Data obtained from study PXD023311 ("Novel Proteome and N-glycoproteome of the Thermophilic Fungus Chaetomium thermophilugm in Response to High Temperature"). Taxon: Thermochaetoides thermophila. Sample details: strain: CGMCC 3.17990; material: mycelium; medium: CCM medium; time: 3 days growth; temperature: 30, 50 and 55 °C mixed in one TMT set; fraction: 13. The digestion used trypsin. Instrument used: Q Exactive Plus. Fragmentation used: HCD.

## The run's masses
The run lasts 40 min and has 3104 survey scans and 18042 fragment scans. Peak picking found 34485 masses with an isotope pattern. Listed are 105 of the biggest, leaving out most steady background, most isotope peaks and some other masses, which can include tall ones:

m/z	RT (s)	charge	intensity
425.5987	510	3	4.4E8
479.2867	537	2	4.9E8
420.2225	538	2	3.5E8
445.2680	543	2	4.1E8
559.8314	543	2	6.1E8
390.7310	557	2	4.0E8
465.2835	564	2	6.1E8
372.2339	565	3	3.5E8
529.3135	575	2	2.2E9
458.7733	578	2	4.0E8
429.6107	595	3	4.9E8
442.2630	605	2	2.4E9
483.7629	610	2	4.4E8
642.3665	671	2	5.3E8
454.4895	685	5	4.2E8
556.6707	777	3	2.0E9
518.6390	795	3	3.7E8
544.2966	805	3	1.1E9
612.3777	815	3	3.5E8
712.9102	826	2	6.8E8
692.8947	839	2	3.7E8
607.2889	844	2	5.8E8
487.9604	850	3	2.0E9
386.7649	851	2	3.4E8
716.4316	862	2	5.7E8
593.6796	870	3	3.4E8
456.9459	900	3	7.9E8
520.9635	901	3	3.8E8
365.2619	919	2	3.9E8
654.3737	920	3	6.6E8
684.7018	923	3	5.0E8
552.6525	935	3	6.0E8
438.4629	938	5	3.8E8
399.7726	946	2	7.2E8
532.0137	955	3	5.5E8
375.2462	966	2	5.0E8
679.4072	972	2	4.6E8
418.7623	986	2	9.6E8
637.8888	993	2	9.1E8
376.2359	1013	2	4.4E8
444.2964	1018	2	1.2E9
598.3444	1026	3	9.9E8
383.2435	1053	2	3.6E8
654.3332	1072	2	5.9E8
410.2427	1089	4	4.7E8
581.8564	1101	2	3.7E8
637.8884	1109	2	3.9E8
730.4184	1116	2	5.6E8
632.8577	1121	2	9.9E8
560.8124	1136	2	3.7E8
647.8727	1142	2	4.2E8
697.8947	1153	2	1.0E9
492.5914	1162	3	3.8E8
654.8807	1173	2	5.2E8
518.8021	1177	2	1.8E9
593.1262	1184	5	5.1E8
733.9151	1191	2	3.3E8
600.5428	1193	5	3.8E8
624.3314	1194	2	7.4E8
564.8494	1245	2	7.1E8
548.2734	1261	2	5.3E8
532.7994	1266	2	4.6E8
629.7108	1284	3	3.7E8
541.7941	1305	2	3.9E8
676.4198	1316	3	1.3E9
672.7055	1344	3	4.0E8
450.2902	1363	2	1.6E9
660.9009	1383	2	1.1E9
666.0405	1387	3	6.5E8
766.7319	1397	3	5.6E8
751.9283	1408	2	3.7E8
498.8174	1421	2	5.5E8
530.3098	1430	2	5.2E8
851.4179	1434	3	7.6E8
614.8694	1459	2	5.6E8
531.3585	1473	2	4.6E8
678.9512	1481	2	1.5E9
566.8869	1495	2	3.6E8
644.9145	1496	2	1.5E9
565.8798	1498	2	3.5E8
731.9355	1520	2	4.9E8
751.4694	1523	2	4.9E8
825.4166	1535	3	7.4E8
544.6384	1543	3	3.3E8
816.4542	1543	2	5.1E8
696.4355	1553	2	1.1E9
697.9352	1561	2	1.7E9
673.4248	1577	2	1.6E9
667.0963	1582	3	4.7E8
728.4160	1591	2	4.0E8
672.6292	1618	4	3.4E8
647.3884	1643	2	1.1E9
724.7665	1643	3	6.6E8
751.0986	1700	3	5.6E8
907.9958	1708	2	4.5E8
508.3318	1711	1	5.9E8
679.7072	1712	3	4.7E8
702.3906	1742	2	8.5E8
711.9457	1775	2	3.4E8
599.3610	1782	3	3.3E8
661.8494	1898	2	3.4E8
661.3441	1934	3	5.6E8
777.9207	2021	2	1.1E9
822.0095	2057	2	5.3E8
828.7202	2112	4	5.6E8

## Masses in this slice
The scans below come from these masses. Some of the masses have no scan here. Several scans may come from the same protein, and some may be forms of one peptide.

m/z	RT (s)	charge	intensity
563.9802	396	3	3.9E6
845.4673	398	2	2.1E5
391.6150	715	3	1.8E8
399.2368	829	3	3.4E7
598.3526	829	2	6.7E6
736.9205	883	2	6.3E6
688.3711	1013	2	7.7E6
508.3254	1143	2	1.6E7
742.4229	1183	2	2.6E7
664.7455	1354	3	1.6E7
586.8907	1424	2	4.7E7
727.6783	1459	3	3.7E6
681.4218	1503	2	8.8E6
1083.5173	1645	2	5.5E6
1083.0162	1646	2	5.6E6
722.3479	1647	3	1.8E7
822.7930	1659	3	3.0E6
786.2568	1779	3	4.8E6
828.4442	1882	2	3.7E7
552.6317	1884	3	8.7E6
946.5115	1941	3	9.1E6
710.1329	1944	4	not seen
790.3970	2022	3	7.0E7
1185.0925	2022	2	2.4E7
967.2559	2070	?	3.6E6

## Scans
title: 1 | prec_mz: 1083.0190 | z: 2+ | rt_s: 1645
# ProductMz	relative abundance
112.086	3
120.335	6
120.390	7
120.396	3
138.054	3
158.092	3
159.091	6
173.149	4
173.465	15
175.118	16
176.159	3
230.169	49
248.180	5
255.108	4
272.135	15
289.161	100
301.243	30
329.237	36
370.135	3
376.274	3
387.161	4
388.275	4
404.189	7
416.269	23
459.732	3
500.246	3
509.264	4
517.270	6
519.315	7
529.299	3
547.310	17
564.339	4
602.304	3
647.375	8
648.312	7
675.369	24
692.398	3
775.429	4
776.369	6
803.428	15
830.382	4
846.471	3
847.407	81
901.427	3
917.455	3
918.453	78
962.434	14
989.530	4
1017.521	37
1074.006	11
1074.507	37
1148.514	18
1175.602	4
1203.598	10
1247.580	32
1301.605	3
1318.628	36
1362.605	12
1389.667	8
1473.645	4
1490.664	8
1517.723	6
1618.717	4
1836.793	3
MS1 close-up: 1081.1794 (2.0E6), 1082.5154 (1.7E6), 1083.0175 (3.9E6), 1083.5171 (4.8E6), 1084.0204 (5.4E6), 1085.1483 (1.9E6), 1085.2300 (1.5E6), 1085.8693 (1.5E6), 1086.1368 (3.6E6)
Ion assignments:
175.12 y1
289.16 y2
404.19 y3
517.27 y4
648.31 y5
776.37 y6
847.41 y7
962.43 y8
1148.51 y9
1247.58 y10
1362.61 y11
1490.66 y12
1618.72 y13
1836.79 y15
329.24 b1
416.27 b2
547.31 b3
675.37 b4
803.43 b5
918.45 b6
1017.52 b7
1203.60 b8
1318.63 b9
1389.67 b10
1517.72 b11
158.09 y1-NH3
272.14 y2-NH3
387.16 y3-NH3
500.25 y4-NH3
830.38 y7-NH3
1473.65 y12-NH3
529.30 b3-H2O
901.43 b6-NH3
1301.61 b9-NH3
301.24 a1
388.28 a2
519.32 a3
647.38 a4
775.43 a5
989.53 a7
1175.60 a8
1074.01 p-H2O++
1074.51 p-NH3++
112.09 imm. R-NH3
159.09 imm. W
230.17 whole tag
Assignment: (tmt)-VSMQQDVWDAQMLDNR
Confidence: 99%
From: asparagine--tRNA ligase (CTHT_0069950, G0SHG6, Chaetomium thermophilum)

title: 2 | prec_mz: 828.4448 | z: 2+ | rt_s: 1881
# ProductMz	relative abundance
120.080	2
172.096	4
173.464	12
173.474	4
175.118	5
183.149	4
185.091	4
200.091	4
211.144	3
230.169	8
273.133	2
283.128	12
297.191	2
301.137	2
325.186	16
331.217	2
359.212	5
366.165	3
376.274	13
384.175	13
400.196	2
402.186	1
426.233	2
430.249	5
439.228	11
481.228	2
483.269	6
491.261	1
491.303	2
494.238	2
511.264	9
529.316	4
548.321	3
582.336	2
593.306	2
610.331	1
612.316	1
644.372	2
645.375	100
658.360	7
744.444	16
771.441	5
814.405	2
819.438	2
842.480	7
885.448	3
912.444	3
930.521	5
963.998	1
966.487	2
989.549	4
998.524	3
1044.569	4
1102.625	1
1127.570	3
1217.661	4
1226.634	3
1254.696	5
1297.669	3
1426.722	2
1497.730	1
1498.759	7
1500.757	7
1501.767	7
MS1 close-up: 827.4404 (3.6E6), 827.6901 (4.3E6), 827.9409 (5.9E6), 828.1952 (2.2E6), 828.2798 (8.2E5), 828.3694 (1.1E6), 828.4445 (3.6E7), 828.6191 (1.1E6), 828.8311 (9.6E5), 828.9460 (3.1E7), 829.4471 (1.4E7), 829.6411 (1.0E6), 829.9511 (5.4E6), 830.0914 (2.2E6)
Ion assignments:
175.12 y1
439.23 y3
814.41 y6
885.45 y7
998.52 y8
1127.57 y9
1226.63 y10
1297.67 y11
359.21 b1
430.25 b2
529.32 b3
658.36 b4
771.44 b5
842.48 b6
989.55 b7
1102.63 b8
1217.66 b9
491.26 y8-NH3++
331.22 a1
819.44 p-H2O++
120.08 imm. F
230.17 whole tag
Assignment: (tmt)-EAVELAFIDTYR
Confidence: 99%
From: asparagine--tRNA ligase (CTHT_0069950, G0SHG6, Chaetomium thermophilum)

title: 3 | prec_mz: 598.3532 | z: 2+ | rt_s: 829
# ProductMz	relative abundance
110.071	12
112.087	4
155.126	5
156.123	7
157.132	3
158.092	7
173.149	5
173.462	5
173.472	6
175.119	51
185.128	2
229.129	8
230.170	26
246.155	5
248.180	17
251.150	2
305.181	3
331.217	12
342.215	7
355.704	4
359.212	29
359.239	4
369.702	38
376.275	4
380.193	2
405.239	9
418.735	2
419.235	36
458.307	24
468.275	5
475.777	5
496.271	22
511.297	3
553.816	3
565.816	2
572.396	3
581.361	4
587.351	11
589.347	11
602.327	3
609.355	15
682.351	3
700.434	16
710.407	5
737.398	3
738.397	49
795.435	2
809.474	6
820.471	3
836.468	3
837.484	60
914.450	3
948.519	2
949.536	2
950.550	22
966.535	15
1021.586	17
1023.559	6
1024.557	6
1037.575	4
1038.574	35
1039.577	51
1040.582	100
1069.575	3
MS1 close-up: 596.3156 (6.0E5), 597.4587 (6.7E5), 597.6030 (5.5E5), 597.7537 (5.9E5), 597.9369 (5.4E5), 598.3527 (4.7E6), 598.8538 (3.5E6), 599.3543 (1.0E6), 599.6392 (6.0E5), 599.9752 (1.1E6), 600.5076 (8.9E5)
Ion assignments:
175.12 y1
246.16 y2
359.24 y3
458.31 y4
587.35 y5
700.43 y6
359.21 b1
496.27 b2
609.36 b3
738.40 b4
369.70 b4++
419.24 b5++
950.55 b6
475.78 b6++
1021.59 b7
511.30 b7++
158.09 y1-NH3
229.13 y2-NH3
342.22 y3-NH3
820.47 y7-NH3
331.22 a1
468.28 a2
581.36 a3
710.41 a4
589.35 p-H2O++
157.13 int LA-CO
185.13 int LA
251.15 int HL
380.19 int HLE
110.07 imm. H
112.09 imm. R-NH3
230.17 whole tag
Assignment: (tmt)-EHLEVLAR
Confidence: 99%
From: Eukaryotic translation initiation factor 3 subunit A (TIF32, G0SHB1, Chaetomium thermophilum)

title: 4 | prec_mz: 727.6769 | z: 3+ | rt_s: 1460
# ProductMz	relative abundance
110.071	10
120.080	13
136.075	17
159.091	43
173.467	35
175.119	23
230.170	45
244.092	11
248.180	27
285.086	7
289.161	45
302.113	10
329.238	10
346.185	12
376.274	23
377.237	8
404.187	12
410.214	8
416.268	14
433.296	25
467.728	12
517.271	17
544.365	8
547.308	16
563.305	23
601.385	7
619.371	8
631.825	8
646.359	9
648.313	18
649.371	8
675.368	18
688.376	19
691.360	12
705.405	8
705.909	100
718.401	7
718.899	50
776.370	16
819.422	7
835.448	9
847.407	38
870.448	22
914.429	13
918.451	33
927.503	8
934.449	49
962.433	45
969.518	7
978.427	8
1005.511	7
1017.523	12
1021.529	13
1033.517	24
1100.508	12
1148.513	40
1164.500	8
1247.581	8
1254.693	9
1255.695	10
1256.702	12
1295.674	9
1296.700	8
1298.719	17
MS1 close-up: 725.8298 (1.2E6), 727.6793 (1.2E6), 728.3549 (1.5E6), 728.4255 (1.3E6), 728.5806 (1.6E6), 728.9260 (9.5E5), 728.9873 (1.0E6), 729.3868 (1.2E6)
Relative to scan 1, the neutral mass is about 15.99 Da heavier. The peaks in common include scan 1's y3, y4, y5, y6, y7, y8, y9 and y10. Moved by the same mass: scan 1's b3 to 563.31, b4 to 691.36, b5 to 819.42, b6 to 934.45, b7 to 1033.52.
Ion assignments:
175.12 y1
289.16 y2
404.19 y3
517.27 y4
648.31 y5
776.37 y6
847.41 y7
962.43 y8
1148.51 y9
1247.58 y10
329.24 b1
416.27 b2
563.31 b3
691.36 b4
819.42 b5
934.45 b6
1033.52 b7
870.45 b6-CH4SO
969.52 b7-CH4SO
159.09 imm. W
230.17 whole tag
Assignment: (tmt)-VSM(ox)QQDVWDAQMLDNR
Confidence: 99%
From: asparagine--tRNA ligase (CTHT_0069950, G0SHG6, Chaetomium thermophilum)

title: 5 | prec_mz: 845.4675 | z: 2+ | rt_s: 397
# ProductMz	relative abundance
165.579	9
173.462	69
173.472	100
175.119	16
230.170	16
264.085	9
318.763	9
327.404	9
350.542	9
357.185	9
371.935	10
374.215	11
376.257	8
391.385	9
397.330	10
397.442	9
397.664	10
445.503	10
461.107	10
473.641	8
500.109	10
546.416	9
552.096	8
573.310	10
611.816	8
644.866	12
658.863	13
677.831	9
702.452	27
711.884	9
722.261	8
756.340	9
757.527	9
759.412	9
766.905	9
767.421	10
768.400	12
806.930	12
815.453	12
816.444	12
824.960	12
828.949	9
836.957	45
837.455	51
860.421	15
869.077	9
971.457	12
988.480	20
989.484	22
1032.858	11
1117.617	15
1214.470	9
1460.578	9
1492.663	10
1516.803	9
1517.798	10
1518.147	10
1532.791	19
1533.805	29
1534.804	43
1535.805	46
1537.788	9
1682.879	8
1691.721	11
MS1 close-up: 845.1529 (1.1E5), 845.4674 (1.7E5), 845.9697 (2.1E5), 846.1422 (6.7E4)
Ion assignments:
175.12 y1
374.22 y3
573.31 y5
860.42 y8
988.48 y9
702.45 b2
1117.62 b6
658.86 b8++
357.19 y3-NH3
971.46 y9-NH3
836.96 p-NH3++
230.17 whole tag
837.46 p-NH3++ isotope
989.48 y9 isotope
Assignment: (tmt)-K(tmt)DQASEAQAQR
Confidence: 98%
From: Eukaryotic translation initiation factor 3 subunit A (TIF32, G0SHB1, Chaetomium thermophilum)

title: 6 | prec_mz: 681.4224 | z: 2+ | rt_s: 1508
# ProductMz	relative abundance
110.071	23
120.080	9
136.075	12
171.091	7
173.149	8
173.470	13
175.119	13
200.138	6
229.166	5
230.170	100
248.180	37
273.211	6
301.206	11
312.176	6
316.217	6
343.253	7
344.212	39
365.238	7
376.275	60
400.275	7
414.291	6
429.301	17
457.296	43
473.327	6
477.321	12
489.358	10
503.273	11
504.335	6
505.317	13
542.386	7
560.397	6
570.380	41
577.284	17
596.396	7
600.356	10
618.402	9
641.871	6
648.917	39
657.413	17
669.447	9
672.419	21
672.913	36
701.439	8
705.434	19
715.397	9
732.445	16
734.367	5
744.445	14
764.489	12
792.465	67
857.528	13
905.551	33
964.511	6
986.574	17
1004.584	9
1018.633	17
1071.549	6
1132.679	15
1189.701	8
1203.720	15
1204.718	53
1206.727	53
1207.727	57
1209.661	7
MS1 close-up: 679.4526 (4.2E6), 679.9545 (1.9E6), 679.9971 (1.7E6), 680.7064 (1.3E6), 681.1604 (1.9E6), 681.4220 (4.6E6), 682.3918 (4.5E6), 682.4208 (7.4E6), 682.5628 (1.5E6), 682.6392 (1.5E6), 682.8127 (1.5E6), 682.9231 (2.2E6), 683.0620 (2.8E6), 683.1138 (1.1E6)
Ion assignments:
376.28 y1
505.32 y2
618.40 y3
705.43 y4
792.47 y5
905.55 y6
1018.63 y7
344.21 b1
457.30 b2
570.38 b3
657.41 b4
744.45 b5
857.53 b6
986.57 b7
316.22 a1
429.30 a2
542.39 a3
672.42 p-H2O++
672.91 p-NH3++
230.17 whole tag
Assignment: (tmt)-NLISSLEK(tmt)
Confidence: 99%
From: E3 ubiquitin protein ligase (CTHT_0025710, G0S619, Chaetomium thermophilum)

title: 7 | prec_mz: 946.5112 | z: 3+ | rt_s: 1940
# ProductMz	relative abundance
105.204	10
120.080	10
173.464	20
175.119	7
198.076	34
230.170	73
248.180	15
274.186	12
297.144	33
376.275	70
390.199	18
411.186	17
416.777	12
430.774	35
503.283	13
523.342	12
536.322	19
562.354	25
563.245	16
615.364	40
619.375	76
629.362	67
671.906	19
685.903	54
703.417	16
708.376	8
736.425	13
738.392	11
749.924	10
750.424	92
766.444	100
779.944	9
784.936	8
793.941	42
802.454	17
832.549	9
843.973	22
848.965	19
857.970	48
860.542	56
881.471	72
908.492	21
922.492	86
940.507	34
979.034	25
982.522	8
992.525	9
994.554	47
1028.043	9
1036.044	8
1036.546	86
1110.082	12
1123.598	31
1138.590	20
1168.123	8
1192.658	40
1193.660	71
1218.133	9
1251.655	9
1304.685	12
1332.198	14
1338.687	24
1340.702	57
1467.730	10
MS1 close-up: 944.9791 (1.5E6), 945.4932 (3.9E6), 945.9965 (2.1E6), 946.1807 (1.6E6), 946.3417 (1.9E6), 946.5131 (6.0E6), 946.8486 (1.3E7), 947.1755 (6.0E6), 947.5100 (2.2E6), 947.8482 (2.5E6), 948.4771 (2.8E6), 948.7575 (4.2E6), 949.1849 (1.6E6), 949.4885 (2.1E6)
Ion assignments:
376.28 y1
562.35 y2
619.38 y3
766.44 y4
881.47 y5
994.55 y6
1123.60 y7
1251.66 y8
1338.69 y9
1467.73 y10
1168.12 y16++
390.20 b1
503.28 b2
860.54 b3
430.77 b3++
536.32 b6++
629.36 b7++
685.90 b8++
750.42 b9++
793.94 b10++
857.97 b11++
922.49 b12++
979.03 b13++
1036.55 b14++
1110.08 b15++
1138.59 b16++
784.94 b10-H2O++
848.97 b11-H2O++
832.55 a3
940.51 p-H2O+++
120.08 imm. F
230.17 whole tag
Assignment: (tmt)-C(cam)LK(tmt)PGGWLESQELDFGWK(tmt)
Confidence: 99%
From: Methyltransferase-like protein (CTHT_0018290, G0S2S3, Chaetomium thermophilum)

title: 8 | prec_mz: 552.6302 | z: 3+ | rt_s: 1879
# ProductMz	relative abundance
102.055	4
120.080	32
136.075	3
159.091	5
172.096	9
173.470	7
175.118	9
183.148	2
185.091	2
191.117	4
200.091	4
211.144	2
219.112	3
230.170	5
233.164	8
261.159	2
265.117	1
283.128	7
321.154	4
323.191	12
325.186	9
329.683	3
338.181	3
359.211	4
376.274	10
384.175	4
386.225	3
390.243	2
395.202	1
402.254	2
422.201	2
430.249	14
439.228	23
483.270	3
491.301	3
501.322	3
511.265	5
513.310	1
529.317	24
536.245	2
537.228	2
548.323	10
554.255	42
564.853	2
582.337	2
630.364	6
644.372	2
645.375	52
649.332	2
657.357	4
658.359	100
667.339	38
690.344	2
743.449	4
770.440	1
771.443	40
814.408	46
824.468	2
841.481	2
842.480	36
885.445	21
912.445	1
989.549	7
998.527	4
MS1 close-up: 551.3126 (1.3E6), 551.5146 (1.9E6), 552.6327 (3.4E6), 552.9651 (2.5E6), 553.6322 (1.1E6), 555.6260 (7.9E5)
Same neutral mass as scan 2, at another charge and at about the same time. Shared peaks include scan 2's b5, b6, b7, y1, y3, y6, y7 and y8.
Ion assignments:
175.12 y1
338.18 y2
439.23 y3
554.26 y4
667.34 y5
814.41 y6
885.45 y7
998.53 y8
359.21 b1
430.25 b2
529.32 b3
658.36 b4
771.44 b5
842.48 b6
989.55 b7
321.15 y2-NH3
422.20 y3-NH3
536.25 y4-H2O
537.23 y4-NH3
824.47 b6-H2O
402.25 a2
501.32 a3
630.36 a4
743.45 a5
191.12 int AF-CO
219.11 int AF
233.16 int FI-CO
261.16 int FI
265.12 int TY
102.06 imm. E
120.08 imm. F
136.08 imm. Y
230.17 whole tag
Assignment: (tmt)-EAVELAFIDTYR
Confidence: 99%
From: asparagine--tRNA ligase (CTHT_0069950, G0SHG6, Chaetomium thermophilum)

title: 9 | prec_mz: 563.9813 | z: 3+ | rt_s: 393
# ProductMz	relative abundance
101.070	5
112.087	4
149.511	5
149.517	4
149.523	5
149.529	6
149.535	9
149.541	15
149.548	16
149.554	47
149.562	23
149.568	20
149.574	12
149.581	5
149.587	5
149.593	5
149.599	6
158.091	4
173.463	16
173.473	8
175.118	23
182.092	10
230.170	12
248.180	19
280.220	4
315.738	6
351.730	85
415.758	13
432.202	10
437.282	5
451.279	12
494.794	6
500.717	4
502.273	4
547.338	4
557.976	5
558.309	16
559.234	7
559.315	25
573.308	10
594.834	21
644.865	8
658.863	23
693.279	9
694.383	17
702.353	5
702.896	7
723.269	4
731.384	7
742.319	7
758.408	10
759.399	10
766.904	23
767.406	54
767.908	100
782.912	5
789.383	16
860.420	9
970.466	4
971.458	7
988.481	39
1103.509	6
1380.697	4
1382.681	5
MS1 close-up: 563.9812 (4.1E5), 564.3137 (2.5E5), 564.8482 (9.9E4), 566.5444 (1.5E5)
Same neutral mass as scan 5, at another charge and at about the same time. Shared peaks include scan 5's b8++, y1, y5, y8 and y9.
Ion assignments:
175.12 y1
502.27 y4
573.31 y5
702.35 y6
789.38 y7
860.42 y8
988.48 y9
1103.51 y10
351.73 b2++
415.76 b3++
451.28 b4++
494.79 b5++
559.32 b6++
594.83 b7++
658.86 b8++
694.38 b9++
758.41 b10++
158.09 y1-NH3
970.47 y9-H2O
971.46 y9-NH3
557.98 p-H2O+++
558.31 p-NH3+++
101.07 imm. Q
112.09 imm. R-NH3
230.17 whole tag
Assignment: (tmt)-K(tmt)DQASEAQAQR
Confidence: 99%
From: Eukaryotic translation initiation factor 3 subunit A (TIF32, G0SHB1, Chaetomium thermophilum)

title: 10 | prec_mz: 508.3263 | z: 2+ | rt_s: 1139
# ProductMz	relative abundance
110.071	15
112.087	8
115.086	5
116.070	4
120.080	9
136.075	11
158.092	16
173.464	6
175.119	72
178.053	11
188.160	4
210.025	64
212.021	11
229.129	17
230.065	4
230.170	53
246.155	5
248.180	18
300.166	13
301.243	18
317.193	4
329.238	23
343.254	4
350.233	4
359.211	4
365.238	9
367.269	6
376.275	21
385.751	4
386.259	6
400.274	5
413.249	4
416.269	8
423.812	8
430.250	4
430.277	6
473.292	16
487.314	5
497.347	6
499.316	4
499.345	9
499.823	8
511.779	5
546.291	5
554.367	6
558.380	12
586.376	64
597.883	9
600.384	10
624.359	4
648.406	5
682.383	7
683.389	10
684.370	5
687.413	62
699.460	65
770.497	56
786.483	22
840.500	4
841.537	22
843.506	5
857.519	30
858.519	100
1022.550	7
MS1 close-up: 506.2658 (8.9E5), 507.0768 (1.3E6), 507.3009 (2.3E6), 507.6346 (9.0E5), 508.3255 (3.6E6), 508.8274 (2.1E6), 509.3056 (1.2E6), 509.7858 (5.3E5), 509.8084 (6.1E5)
Ion assignments:
175.12 y1
246.16 y2
317.19 y3
430.28 y4
600.38 y6
687.41 y7
329.24 b1
416.27 b2
473.29 b3
586.38 b4
699.46 b5
770.50 b6
841.54 b7
158.09 y1-NH3
229.13 y2-NH3
300.17 y3-NH3
413.25 y4-NH3
301.24 a1
558.38 a4
499.32 p-H2O++
112.09 imm. R-NH3
230.17 whole tag
Assignment: (tmt)-VSGILAAR
Confidence: 99%
From: Acetolactate synthase small subunit-like protein (CTHT_0008710, G0S046, Chaetomium thermophilum)

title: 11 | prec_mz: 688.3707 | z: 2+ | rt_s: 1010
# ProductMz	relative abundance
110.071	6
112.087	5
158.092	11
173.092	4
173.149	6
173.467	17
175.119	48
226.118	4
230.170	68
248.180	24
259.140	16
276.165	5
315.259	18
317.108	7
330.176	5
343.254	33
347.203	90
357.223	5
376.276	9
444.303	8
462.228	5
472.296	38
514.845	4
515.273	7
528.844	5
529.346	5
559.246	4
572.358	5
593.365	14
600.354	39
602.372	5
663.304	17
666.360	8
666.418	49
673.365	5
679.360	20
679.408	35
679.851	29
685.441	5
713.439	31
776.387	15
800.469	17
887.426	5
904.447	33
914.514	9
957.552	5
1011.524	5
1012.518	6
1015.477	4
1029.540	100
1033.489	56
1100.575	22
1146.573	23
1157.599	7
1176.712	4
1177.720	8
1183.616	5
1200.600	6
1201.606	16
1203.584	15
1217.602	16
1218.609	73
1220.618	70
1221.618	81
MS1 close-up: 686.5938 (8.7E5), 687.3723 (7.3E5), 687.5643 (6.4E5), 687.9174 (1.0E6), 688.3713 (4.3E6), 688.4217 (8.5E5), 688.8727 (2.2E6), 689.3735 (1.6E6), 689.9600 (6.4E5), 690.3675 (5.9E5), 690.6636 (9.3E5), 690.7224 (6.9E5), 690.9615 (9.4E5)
Ion assignments:
175.12 y1
276.17 y2
347.20 y3
462.23 y4
663.30 y6
776.39 y7
904.45 y8
1033.49 y9
343.25 b1
472.30 b2
600.35 b3
713.44 b4
800.47 b5
914.51 b6
1029.54 b7
1100.58 b8
158.09 y1-NH3
259.14 y2-NH3
330.18 y3-NH3
559.25 y5-NH3
887.43 y8-NH3
1015.48 y9-H2O
1011.52 b7-H2O
1012.52 b7-NH3
1183.62 b9-H2O
315.26 a1
444.30 a2
572.36 a3
685.44 a4
679.36 p-H2O++
173.09 int AT
317.11 int SND
112.09 imm. R-NH3
230.17 whole tag
Assignment: (tmt)-LEQLSNDATR
Confidence: 99%
From: E3 ubiquitin protein ligase (CTHT_0025710, G0S619, Chaetomium thermophilum)

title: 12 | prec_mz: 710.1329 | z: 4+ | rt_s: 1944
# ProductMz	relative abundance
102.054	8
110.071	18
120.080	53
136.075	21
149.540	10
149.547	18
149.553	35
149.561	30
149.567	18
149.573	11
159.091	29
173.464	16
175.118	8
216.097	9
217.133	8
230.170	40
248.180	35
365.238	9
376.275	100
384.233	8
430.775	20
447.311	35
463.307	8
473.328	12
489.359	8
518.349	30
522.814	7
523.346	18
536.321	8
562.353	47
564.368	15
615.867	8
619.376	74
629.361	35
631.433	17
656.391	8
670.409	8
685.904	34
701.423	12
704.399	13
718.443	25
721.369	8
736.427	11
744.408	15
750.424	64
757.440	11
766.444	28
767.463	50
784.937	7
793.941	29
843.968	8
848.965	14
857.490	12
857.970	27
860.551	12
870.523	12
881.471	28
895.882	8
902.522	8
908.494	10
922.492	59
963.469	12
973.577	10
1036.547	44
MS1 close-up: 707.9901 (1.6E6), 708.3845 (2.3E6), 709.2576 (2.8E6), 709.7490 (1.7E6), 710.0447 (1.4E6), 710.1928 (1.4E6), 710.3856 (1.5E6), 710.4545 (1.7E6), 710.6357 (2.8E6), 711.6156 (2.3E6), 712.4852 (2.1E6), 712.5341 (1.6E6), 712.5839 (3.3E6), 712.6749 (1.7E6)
Same neutral mass as scan 7, at another charge and at about the same time. Shared peaks include scan 7's b11++, b12++, b14++, y1, y2, y3, y4 and y5.
Ion assignments:
376.28 y1
562.35 y2
619.38 y3
766.44 y4
881.47 y5
430.78 b3++
536.32 b6++
629.36 b7++
685.90 b8++
750.42 b9++
793.94 b10++
857.97 b11++
922.49 b12++
1036.55 b14++
784.94 b10-H2O++
848.97 b11-H2O++
216.10 int SQ
102.05 imm. E
120.08 imm. F
159.09 imm. W
230.17 whole tag
Assignment: (tmt)-C(cam)LK(tmt)PGGWLESQELDFGWK(tmt)
Confidence: 99%
From: Methyltransferase-like protein (CTHT_0018290, G0S2S3, Chaetomium thermophilum)

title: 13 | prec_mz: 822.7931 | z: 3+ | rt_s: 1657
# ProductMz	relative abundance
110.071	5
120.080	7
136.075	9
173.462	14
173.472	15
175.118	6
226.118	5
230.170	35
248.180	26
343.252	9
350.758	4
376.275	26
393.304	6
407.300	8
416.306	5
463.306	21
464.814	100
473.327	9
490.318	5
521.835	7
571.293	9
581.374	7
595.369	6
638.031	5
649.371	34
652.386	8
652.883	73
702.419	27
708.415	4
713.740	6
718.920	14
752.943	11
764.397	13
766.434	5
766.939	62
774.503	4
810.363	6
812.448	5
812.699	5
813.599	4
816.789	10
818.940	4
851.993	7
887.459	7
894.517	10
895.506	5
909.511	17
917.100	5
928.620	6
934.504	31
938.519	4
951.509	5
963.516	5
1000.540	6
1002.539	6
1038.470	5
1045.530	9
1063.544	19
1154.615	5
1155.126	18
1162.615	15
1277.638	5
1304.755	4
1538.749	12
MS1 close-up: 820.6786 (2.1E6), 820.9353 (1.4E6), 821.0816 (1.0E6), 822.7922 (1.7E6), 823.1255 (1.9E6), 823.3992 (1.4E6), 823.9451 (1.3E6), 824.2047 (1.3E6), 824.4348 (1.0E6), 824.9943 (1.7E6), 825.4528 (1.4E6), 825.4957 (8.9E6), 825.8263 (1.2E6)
Ion assignments:
376.28 y1
463.31 y2
649.37 y4
764.40 y5
934.50 y7
1063.54 y8
1162.62 y9
1277.64 y10
1538.75 y12
343.25 b1
350.76 b2++
813.60 b3
407.30 b3++
928.62 b4
464.81 b4++
521.84 b5++
595.37 b6++
1304.76 b7
652.88 b7++
702.42 b8++
766.94 b9++
851.99 b11++
909.51 b12++
1002.54 b14++
1045.53 y8-H2O
816.79 p-H2O+++
120.08 imm. F
230.17 whole tag
Assignment: (tmt)-IK(tmt)LN(deam)NFDVELGDGESK(tmt)
Confidence: 99%
From: asparagine--tRNA ligase (CTHT_0069950, G0SHG6, Chaetomium thermophilum)

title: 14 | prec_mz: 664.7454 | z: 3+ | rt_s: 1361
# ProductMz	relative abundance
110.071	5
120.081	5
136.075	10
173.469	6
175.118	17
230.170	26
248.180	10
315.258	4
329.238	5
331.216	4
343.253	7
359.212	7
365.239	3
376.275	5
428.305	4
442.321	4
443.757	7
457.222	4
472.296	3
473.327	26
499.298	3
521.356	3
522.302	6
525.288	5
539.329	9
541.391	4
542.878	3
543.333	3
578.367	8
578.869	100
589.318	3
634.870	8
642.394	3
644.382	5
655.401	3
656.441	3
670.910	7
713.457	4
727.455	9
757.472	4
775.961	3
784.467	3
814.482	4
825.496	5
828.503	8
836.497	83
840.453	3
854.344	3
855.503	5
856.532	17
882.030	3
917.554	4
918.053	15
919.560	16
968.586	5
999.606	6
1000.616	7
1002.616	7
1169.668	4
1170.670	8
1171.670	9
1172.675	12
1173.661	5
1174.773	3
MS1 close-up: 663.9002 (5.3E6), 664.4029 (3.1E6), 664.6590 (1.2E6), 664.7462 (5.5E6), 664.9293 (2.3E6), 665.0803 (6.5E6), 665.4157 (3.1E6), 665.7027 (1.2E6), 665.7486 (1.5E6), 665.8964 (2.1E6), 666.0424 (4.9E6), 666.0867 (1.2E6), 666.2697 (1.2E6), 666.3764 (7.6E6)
Ion assignments:
175.12 y1
539.33 y5
836.50 y8
775.96 y12++
825.50 y13++
343.25 b1
442.32 b2
521.36 b5++
578.87 b6++
670.91 b8++
727.46 b9++
522.30 y5-NH3
315.26 a1
230.17 whole tag
Assignment: (tmt)-IVLK(tmt)EDPSLPPAVR
Confidence: 99%
From: asparagine--tRNA ligase (CTHT_0069950, G0SHG6, Chaetomium thermophilum)
Likely also present: (tmt)-ELATIAPLGGR [z=2] - b2 472.30, y5 499.30, b3 543.33, b4 644.38, y8 784.47, b6 828.50, y9 855.50, y10 968.59

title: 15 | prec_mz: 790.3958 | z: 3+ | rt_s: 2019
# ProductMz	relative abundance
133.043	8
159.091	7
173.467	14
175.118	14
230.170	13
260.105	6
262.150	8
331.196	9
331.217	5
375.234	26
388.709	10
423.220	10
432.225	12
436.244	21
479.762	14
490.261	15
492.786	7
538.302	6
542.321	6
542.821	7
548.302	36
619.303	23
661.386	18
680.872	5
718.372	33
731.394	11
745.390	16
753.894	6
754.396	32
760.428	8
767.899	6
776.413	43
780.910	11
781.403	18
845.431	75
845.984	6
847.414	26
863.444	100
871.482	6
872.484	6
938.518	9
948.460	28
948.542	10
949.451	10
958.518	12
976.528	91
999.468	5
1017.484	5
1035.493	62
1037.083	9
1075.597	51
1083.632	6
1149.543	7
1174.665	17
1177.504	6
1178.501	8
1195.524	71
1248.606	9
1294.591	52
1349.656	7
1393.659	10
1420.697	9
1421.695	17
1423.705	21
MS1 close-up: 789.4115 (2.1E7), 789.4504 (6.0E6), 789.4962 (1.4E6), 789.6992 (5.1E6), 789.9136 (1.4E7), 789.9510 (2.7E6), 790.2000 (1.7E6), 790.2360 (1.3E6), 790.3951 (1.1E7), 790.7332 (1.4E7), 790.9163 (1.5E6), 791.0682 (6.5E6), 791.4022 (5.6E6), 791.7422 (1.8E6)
Ion assignments:
175.12 y1
262.15 y2
375.23 y3
490.26 y4
619.30 y5
718.37 y6
847.41 y7
948.46 y8
1035.49 y9
1195.52 y10
1294.59 y11
1393.66 y12
548.30 b3
661.39 b4
776.41 b5
863.44 b6
976.53 b7
1075.60 b8
1174.67 b9
1017.48 y9-H2O
1177.50 y10-H2O
1178.50 y10-NH3
845.43 b6-H2O
958.52 b7-H2O
260.11 int VC(cam)
133.04 imm. C(cam)
230.17 whole tag
Assignment: (tmt)-GFNIDSLVVC(cam)STEVEDLSR
Confidence: 99%
From: Acetolactate synthase small subunit-like protein (CTHT_0008710, G0S046, Chaetomium thermophilum)

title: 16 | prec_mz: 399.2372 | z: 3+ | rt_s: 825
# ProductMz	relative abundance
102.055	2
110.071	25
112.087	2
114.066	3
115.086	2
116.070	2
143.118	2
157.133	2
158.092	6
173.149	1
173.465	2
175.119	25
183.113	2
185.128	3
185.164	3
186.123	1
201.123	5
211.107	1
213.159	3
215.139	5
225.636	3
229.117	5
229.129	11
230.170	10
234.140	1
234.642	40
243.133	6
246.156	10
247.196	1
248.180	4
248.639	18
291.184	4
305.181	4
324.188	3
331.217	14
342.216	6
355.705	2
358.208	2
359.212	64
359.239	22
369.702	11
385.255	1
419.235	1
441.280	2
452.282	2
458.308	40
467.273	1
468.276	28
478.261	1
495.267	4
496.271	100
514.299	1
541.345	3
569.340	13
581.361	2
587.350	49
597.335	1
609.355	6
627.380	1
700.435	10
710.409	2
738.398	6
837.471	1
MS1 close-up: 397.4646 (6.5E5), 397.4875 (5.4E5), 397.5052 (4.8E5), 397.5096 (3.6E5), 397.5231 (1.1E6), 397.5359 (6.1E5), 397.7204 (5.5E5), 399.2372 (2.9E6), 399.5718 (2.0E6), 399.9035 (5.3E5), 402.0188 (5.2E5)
Same neutral mass as scan 3, at another charge and at about the same time. Shared peaks include scan 3's b4++, b5++, y1, y2, y3, y4, y5 and y6.
Ion assignments:
175.12 y1
246.16 y2
359.24 y3
458.31 y4
587.35 y5
700.44 y6
359.21 b1
496.27 b2
248.64 b2++
609.36 b3
305.18 b3++
738.40 b4
369.70 b4++
837.47 b5
419.24 b5++
158.09 y1-NH3
229.13 y2-NH3
342.22 y3-NH3
441.28 y4-NH3
569.34 y5-H2O
478.26 b2-H2O
331.22 a1
468.28 a2
581.36 a3
157.13 int LA-CO
185.13 int LA
185.16 int VL-CO
201.12 int EV-CO
211.11 int EV-H2O
213.16 int VL
215.14 int LE-CO
229.12 int EV
243.13 int LE
102.06 imm. E
110.07 imm. H
112.09 imm. R-NH3
230.17 whole tag
Assignment: (tmt)-EHLEVLAR
Confidence: 99%
From: Eukaryotic translation initiation factor 3 subunit A (TIF32, G0SHB1, Chaetomium thermophilum)

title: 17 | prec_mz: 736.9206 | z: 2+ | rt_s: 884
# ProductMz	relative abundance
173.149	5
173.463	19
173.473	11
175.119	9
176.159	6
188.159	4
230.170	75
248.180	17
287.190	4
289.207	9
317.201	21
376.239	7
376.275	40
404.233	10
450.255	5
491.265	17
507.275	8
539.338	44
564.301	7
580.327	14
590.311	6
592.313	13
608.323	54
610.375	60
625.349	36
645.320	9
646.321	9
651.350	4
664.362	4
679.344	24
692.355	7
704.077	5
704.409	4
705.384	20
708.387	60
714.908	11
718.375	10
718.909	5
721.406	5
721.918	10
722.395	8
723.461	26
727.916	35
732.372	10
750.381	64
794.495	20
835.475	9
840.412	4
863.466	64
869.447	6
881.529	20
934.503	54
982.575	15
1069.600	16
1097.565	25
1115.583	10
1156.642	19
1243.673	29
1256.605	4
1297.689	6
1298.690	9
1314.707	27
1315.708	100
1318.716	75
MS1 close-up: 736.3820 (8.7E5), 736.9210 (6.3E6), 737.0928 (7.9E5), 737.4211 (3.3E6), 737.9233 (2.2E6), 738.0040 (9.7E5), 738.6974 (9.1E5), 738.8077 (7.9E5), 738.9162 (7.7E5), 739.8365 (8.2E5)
Ion assignments:
376.28 y1
539.34 y2
610.38 y3
723.46 y4
794.50 y5
881.53 y6
982.58 y7
1069.60 y8
1156.64 y9
317.20 b1
404.23 b2
491.27 b3
592.31 b4
679.34 b5
750.38 b6
863.47 b7
934.50 b8
1097.57 b9
732.37 b6-H2O
289.21 a1
376.24 a2
651.35 a5
835.48 a7
727.92 p-H2O++
230.17 whole tag
Assignment: (tmt)-SSSTSAIAYK(tmt)
Confidence: 99%
From: Acetolactate synthase small subunit-like protein (CTHT_0008710, G0S046, Chaetomium thermophilum)

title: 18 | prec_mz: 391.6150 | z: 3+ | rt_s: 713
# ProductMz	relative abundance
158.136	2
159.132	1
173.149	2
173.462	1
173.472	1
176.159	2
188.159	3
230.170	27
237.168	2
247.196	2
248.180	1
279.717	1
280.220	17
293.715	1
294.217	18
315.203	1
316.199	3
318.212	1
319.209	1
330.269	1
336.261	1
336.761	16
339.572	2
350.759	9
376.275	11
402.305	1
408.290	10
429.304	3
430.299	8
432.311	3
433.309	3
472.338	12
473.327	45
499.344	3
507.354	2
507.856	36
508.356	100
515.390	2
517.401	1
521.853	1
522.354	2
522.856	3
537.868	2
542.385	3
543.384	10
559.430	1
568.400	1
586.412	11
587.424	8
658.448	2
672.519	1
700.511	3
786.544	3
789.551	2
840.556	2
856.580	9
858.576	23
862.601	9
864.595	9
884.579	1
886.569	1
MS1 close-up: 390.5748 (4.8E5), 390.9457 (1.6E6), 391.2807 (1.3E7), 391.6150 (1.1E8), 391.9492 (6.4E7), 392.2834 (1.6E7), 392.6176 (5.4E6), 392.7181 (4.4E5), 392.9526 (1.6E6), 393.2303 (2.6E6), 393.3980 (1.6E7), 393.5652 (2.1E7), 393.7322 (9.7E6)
Ion assignments: none made
Assignment: no reliable match

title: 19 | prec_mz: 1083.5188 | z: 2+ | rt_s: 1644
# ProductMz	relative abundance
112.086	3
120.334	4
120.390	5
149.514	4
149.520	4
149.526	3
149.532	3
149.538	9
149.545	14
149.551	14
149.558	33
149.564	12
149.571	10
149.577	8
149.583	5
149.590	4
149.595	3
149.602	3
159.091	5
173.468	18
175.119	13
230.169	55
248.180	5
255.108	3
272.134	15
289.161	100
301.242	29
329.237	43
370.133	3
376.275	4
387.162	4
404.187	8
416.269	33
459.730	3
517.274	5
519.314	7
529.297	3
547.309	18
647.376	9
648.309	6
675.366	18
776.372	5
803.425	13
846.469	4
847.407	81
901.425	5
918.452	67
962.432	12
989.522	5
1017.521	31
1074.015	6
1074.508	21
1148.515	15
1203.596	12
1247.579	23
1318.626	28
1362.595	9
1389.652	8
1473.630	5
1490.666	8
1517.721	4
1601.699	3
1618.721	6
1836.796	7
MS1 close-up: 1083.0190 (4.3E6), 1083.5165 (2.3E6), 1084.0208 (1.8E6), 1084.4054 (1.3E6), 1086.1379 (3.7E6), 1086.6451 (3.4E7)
Ion assignments:
175.12 y1
289.16 y2
404.19 y3
517.27 y4
648.31 y5
776.37 y6
847.41 y7
962.43 y8
1148.52 y9
1247.58 y10
1362.60 y11
1490.67 y12
1618.72 y13
1836.80 y15
329.24 b1
416.27 b2
547.31 b3
675.37 b4
803.43 b5
918.45 b6
1017.52 b7
1203.60 b8
1318.63 b9
1389.65 b10
1517.72 b11
272.13 y2-NH3
387.16 y3-NH3
1473.63 y12-NH3
1601.70 y13-NH3
529.30 b3-H2O
901.43 b6-NH3
301.24 a1
519.31 a3
647.38 a4
989.52 a7
1074.02 p-H2O++
1074.51 p-NH3++
112.09 imm. R-NH3
159.09 imm. W
230.17 whole tag
Assignment: (tmt)-VSMQQDVWDAQMLDNR as its M+1 isotope
Confidence: 99%
From: asparagine--tRNA ligase (CTHT_0069950, G0SHG6, Chaetomium thermophilum)

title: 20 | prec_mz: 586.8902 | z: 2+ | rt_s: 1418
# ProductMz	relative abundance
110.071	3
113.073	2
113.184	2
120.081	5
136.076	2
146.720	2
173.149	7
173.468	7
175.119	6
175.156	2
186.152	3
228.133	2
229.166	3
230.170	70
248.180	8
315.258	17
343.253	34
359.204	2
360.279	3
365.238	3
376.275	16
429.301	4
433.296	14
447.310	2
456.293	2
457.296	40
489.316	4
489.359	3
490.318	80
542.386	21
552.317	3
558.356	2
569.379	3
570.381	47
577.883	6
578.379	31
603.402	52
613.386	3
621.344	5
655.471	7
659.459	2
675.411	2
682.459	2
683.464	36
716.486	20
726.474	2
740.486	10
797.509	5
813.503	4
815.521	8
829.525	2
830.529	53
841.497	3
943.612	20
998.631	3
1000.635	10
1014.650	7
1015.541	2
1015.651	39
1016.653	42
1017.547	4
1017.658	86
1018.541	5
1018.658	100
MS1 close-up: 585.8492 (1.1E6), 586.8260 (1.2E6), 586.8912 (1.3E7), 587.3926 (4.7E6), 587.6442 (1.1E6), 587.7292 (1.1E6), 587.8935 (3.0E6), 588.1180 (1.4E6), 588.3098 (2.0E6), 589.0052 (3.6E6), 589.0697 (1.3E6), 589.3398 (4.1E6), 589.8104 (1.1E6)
Ion assignments:
376.28 y1
433.30 y2
490.32 y3
603.40 y4
716.49 y5
830.53 y6
343.25 b1
457.30 b2
570.38 b3
683.46 b4
740.49 b5
797.51 b6
813.50 y6-NH3
315.26 a1
429.30 a2
542.39 a3
655.47 a4
577.88 p-H2O++
578.38 p-NH3++
228.13 int NL
230.17 whole tag
Assignment: (tmt)-LNLIGGK(tmt)
Confidence: 99%
From: Eukaryotic translation initiation factor 3 subunit A (TIF32, G0SHB1, Chaetomium thermophilum)

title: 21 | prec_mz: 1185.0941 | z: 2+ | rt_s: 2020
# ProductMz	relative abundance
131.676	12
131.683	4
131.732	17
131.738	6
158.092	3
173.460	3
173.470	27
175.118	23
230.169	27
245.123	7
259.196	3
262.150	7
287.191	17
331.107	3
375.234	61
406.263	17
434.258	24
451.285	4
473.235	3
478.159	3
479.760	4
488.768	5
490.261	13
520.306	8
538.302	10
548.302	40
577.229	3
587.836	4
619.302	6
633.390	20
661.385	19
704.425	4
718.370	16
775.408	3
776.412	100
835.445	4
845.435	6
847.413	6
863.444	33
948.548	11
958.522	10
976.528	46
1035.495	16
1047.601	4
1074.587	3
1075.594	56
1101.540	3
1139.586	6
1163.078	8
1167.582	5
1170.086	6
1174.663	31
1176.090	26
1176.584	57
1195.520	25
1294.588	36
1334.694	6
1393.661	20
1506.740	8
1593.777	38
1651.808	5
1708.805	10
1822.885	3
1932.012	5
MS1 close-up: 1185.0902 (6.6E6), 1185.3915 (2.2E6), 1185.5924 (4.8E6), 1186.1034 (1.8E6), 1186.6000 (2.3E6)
Same neutral mass as scan 15, in a different charge state and at about the same time. The peaks in common include scan 15's y4, y5, y6, y7, y9, y10, y11 and y12.
Ion assignments:
175.12 y1
262.15 y2
375.23 y3
490.26 y4
619.30 y5
718.37 y6
847.41 y7
1035.50 y9
1195.52 y10
1294.59 y11
1393.66 y12
1506.74 y13
1593.78 y14
1708.81 y15
287.19 b1
434.26 b2
548.30 b3
661.39 b4
776.41 b5
863.44 b6
976.53 b7
1075.59 b8
1174.66 b9
1334.69 b10
1651.81 b13
158.09 y1-NH3
245.12 y2-NH3
473.24 y4-NH3
845.44 b6-H2O
958.52 b7-H2O
259.20 a1
406.26 a2
520.31 a3
633.39 a4
835.45 a6
1047.60 a8
1176.09 p-H2O++
1176.58 p-NH3++
478.16 int C(cam)STE
230.17 whole tag
Assignment: (tmt)-GFNIDSLVVC(cam)STEVEDLSR
Confidence: 99%
From: Acetolactate synthase small subunit-like protein (CTHT_0008710, G0S046, Chaetomium thermophilum)

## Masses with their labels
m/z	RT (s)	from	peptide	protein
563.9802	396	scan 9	(tmt)-K(tmt)DQASEAQAQR	TIF32
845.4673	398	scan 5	(tmt)-K(tmt)DQASEAQAQR	TIF32
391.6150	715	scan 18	unknown	-
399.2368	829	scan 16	(tmt)-EHLEVLAR	TIF32
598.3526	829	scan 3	(tmt)-EHLEVLAR	TIF32
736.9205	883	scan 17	(tmt)-SSSTSAIAYK(tmt)	Acetolactate synthase small subunit-like protein (G0S046)
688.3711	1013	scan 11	(tmt)-LEQLSNDATR	E3 ubiquitin protein ligase (G0S619)
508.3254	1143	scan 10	(tmt)-VSGILAAR	Acetolactate synthase small subunit-like protein (G0S046)
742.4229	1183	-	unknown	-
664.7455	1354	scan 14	(tmt)-IVLK(tmt)EDPSLPPAVR	asparagine--tRNA ligase (G0SHG6)
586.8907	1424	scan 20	(tmt)-LNLIGGK(tmt)	TIF32
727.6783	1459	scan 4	(tmt)-VSM(ox)QQDVWDAQMLDNR	asparagine--tRNA ligase (G0SHG6)
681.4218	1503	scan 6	(tmt)-NLISSLEK(tmt)	E3 ubiquitin protein ligase (G0S619)
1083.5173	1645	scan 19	(tmt)-VSMQQDVWDAQMLDNR as its M+1 isotope	asparagine--tRNA ligase (G0SHG6)
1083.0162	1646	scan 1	(tmt)-VSMQQDVWDAQMLDNR	asparagine--tRNA ligase (G0SHG6)
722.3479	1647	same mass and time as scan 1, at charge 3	(tmt)-VSMQQDVWDAQMLDNR	asparagine--tRNA ligase (G0SHG6)
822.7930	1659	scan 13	(tmt)-IK(tmt)LN(deam)NFDVELGDGESK(tmt)	asparagine--tRNA ligase (G0SHG6)
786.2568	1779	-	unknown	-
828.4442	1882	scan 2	(tmt)-EAVELAFIDTYR	asparagine--tRNA ligase (G0SHG6)
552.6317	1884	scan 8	(tmt)-EAVELAFIDTYR	asparagine--tRNA ligase (G0SHG6)
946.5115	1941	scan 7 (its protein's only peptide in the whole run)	(tmt)-C(cam)LK(tmt)PGGWLESQELDFGWK(tmt)	Methyltransferase-like protein (G0S2S3) (rests on one peptide)
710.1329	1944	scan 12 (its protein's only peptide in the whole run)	(tmt)-C(cam)LK(tmt)PGGWLESQELDFGWK(tmt)	Methyltransferase-like protein (G0S2S3) (rests on one peptide)
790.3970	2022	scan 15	(tmt)-GFNIDSLVVC(cam)STEVEDLSR	Acetolactate synthase small subunit-like protein (G0S046)
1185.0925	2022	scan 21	(tmt)-GFNIDSLVVC(cam)STEVEDLSR	Acetolactate synthase small subunit-like protein (G0S046)
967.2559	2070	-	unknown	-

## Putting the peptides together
- Scans 1, 2, 4, 8, 13, 14 and 19: 4 peptides of asparagine--tRNA ligase (CTHT_0069950, G0SHG6, Chaetomium thermophilum). These scans cover residues 126-155, 254-269 and 286-297 of its 587 residues.
- Scans 3, 5, 9, 16 and 20: 3 peptides of Eukaryotic translation initiation factor 3 subunit A (TIF32, G0SHB1, Chaetomium thermophilum). These scans cover residues 596-603, 611-621 and 925-931 of its 1086 residues.
- Scans 6 and 11: 2 peptides of E3 ubiquitin protein ligase (CTHT_0025710, G0S619, Chaetomium thermophilum). These scans cover residues 539-546 and 565-574 of its 701 residues.
- Scans 10, 15, 17 and 21: 3 peptides of Acetolactate synthase small subunit-like protein (CTHT_0008710, G0S046, Chaetomium thermophilum). These scans cover residues 38-47 and 104-130 of its 325 residues.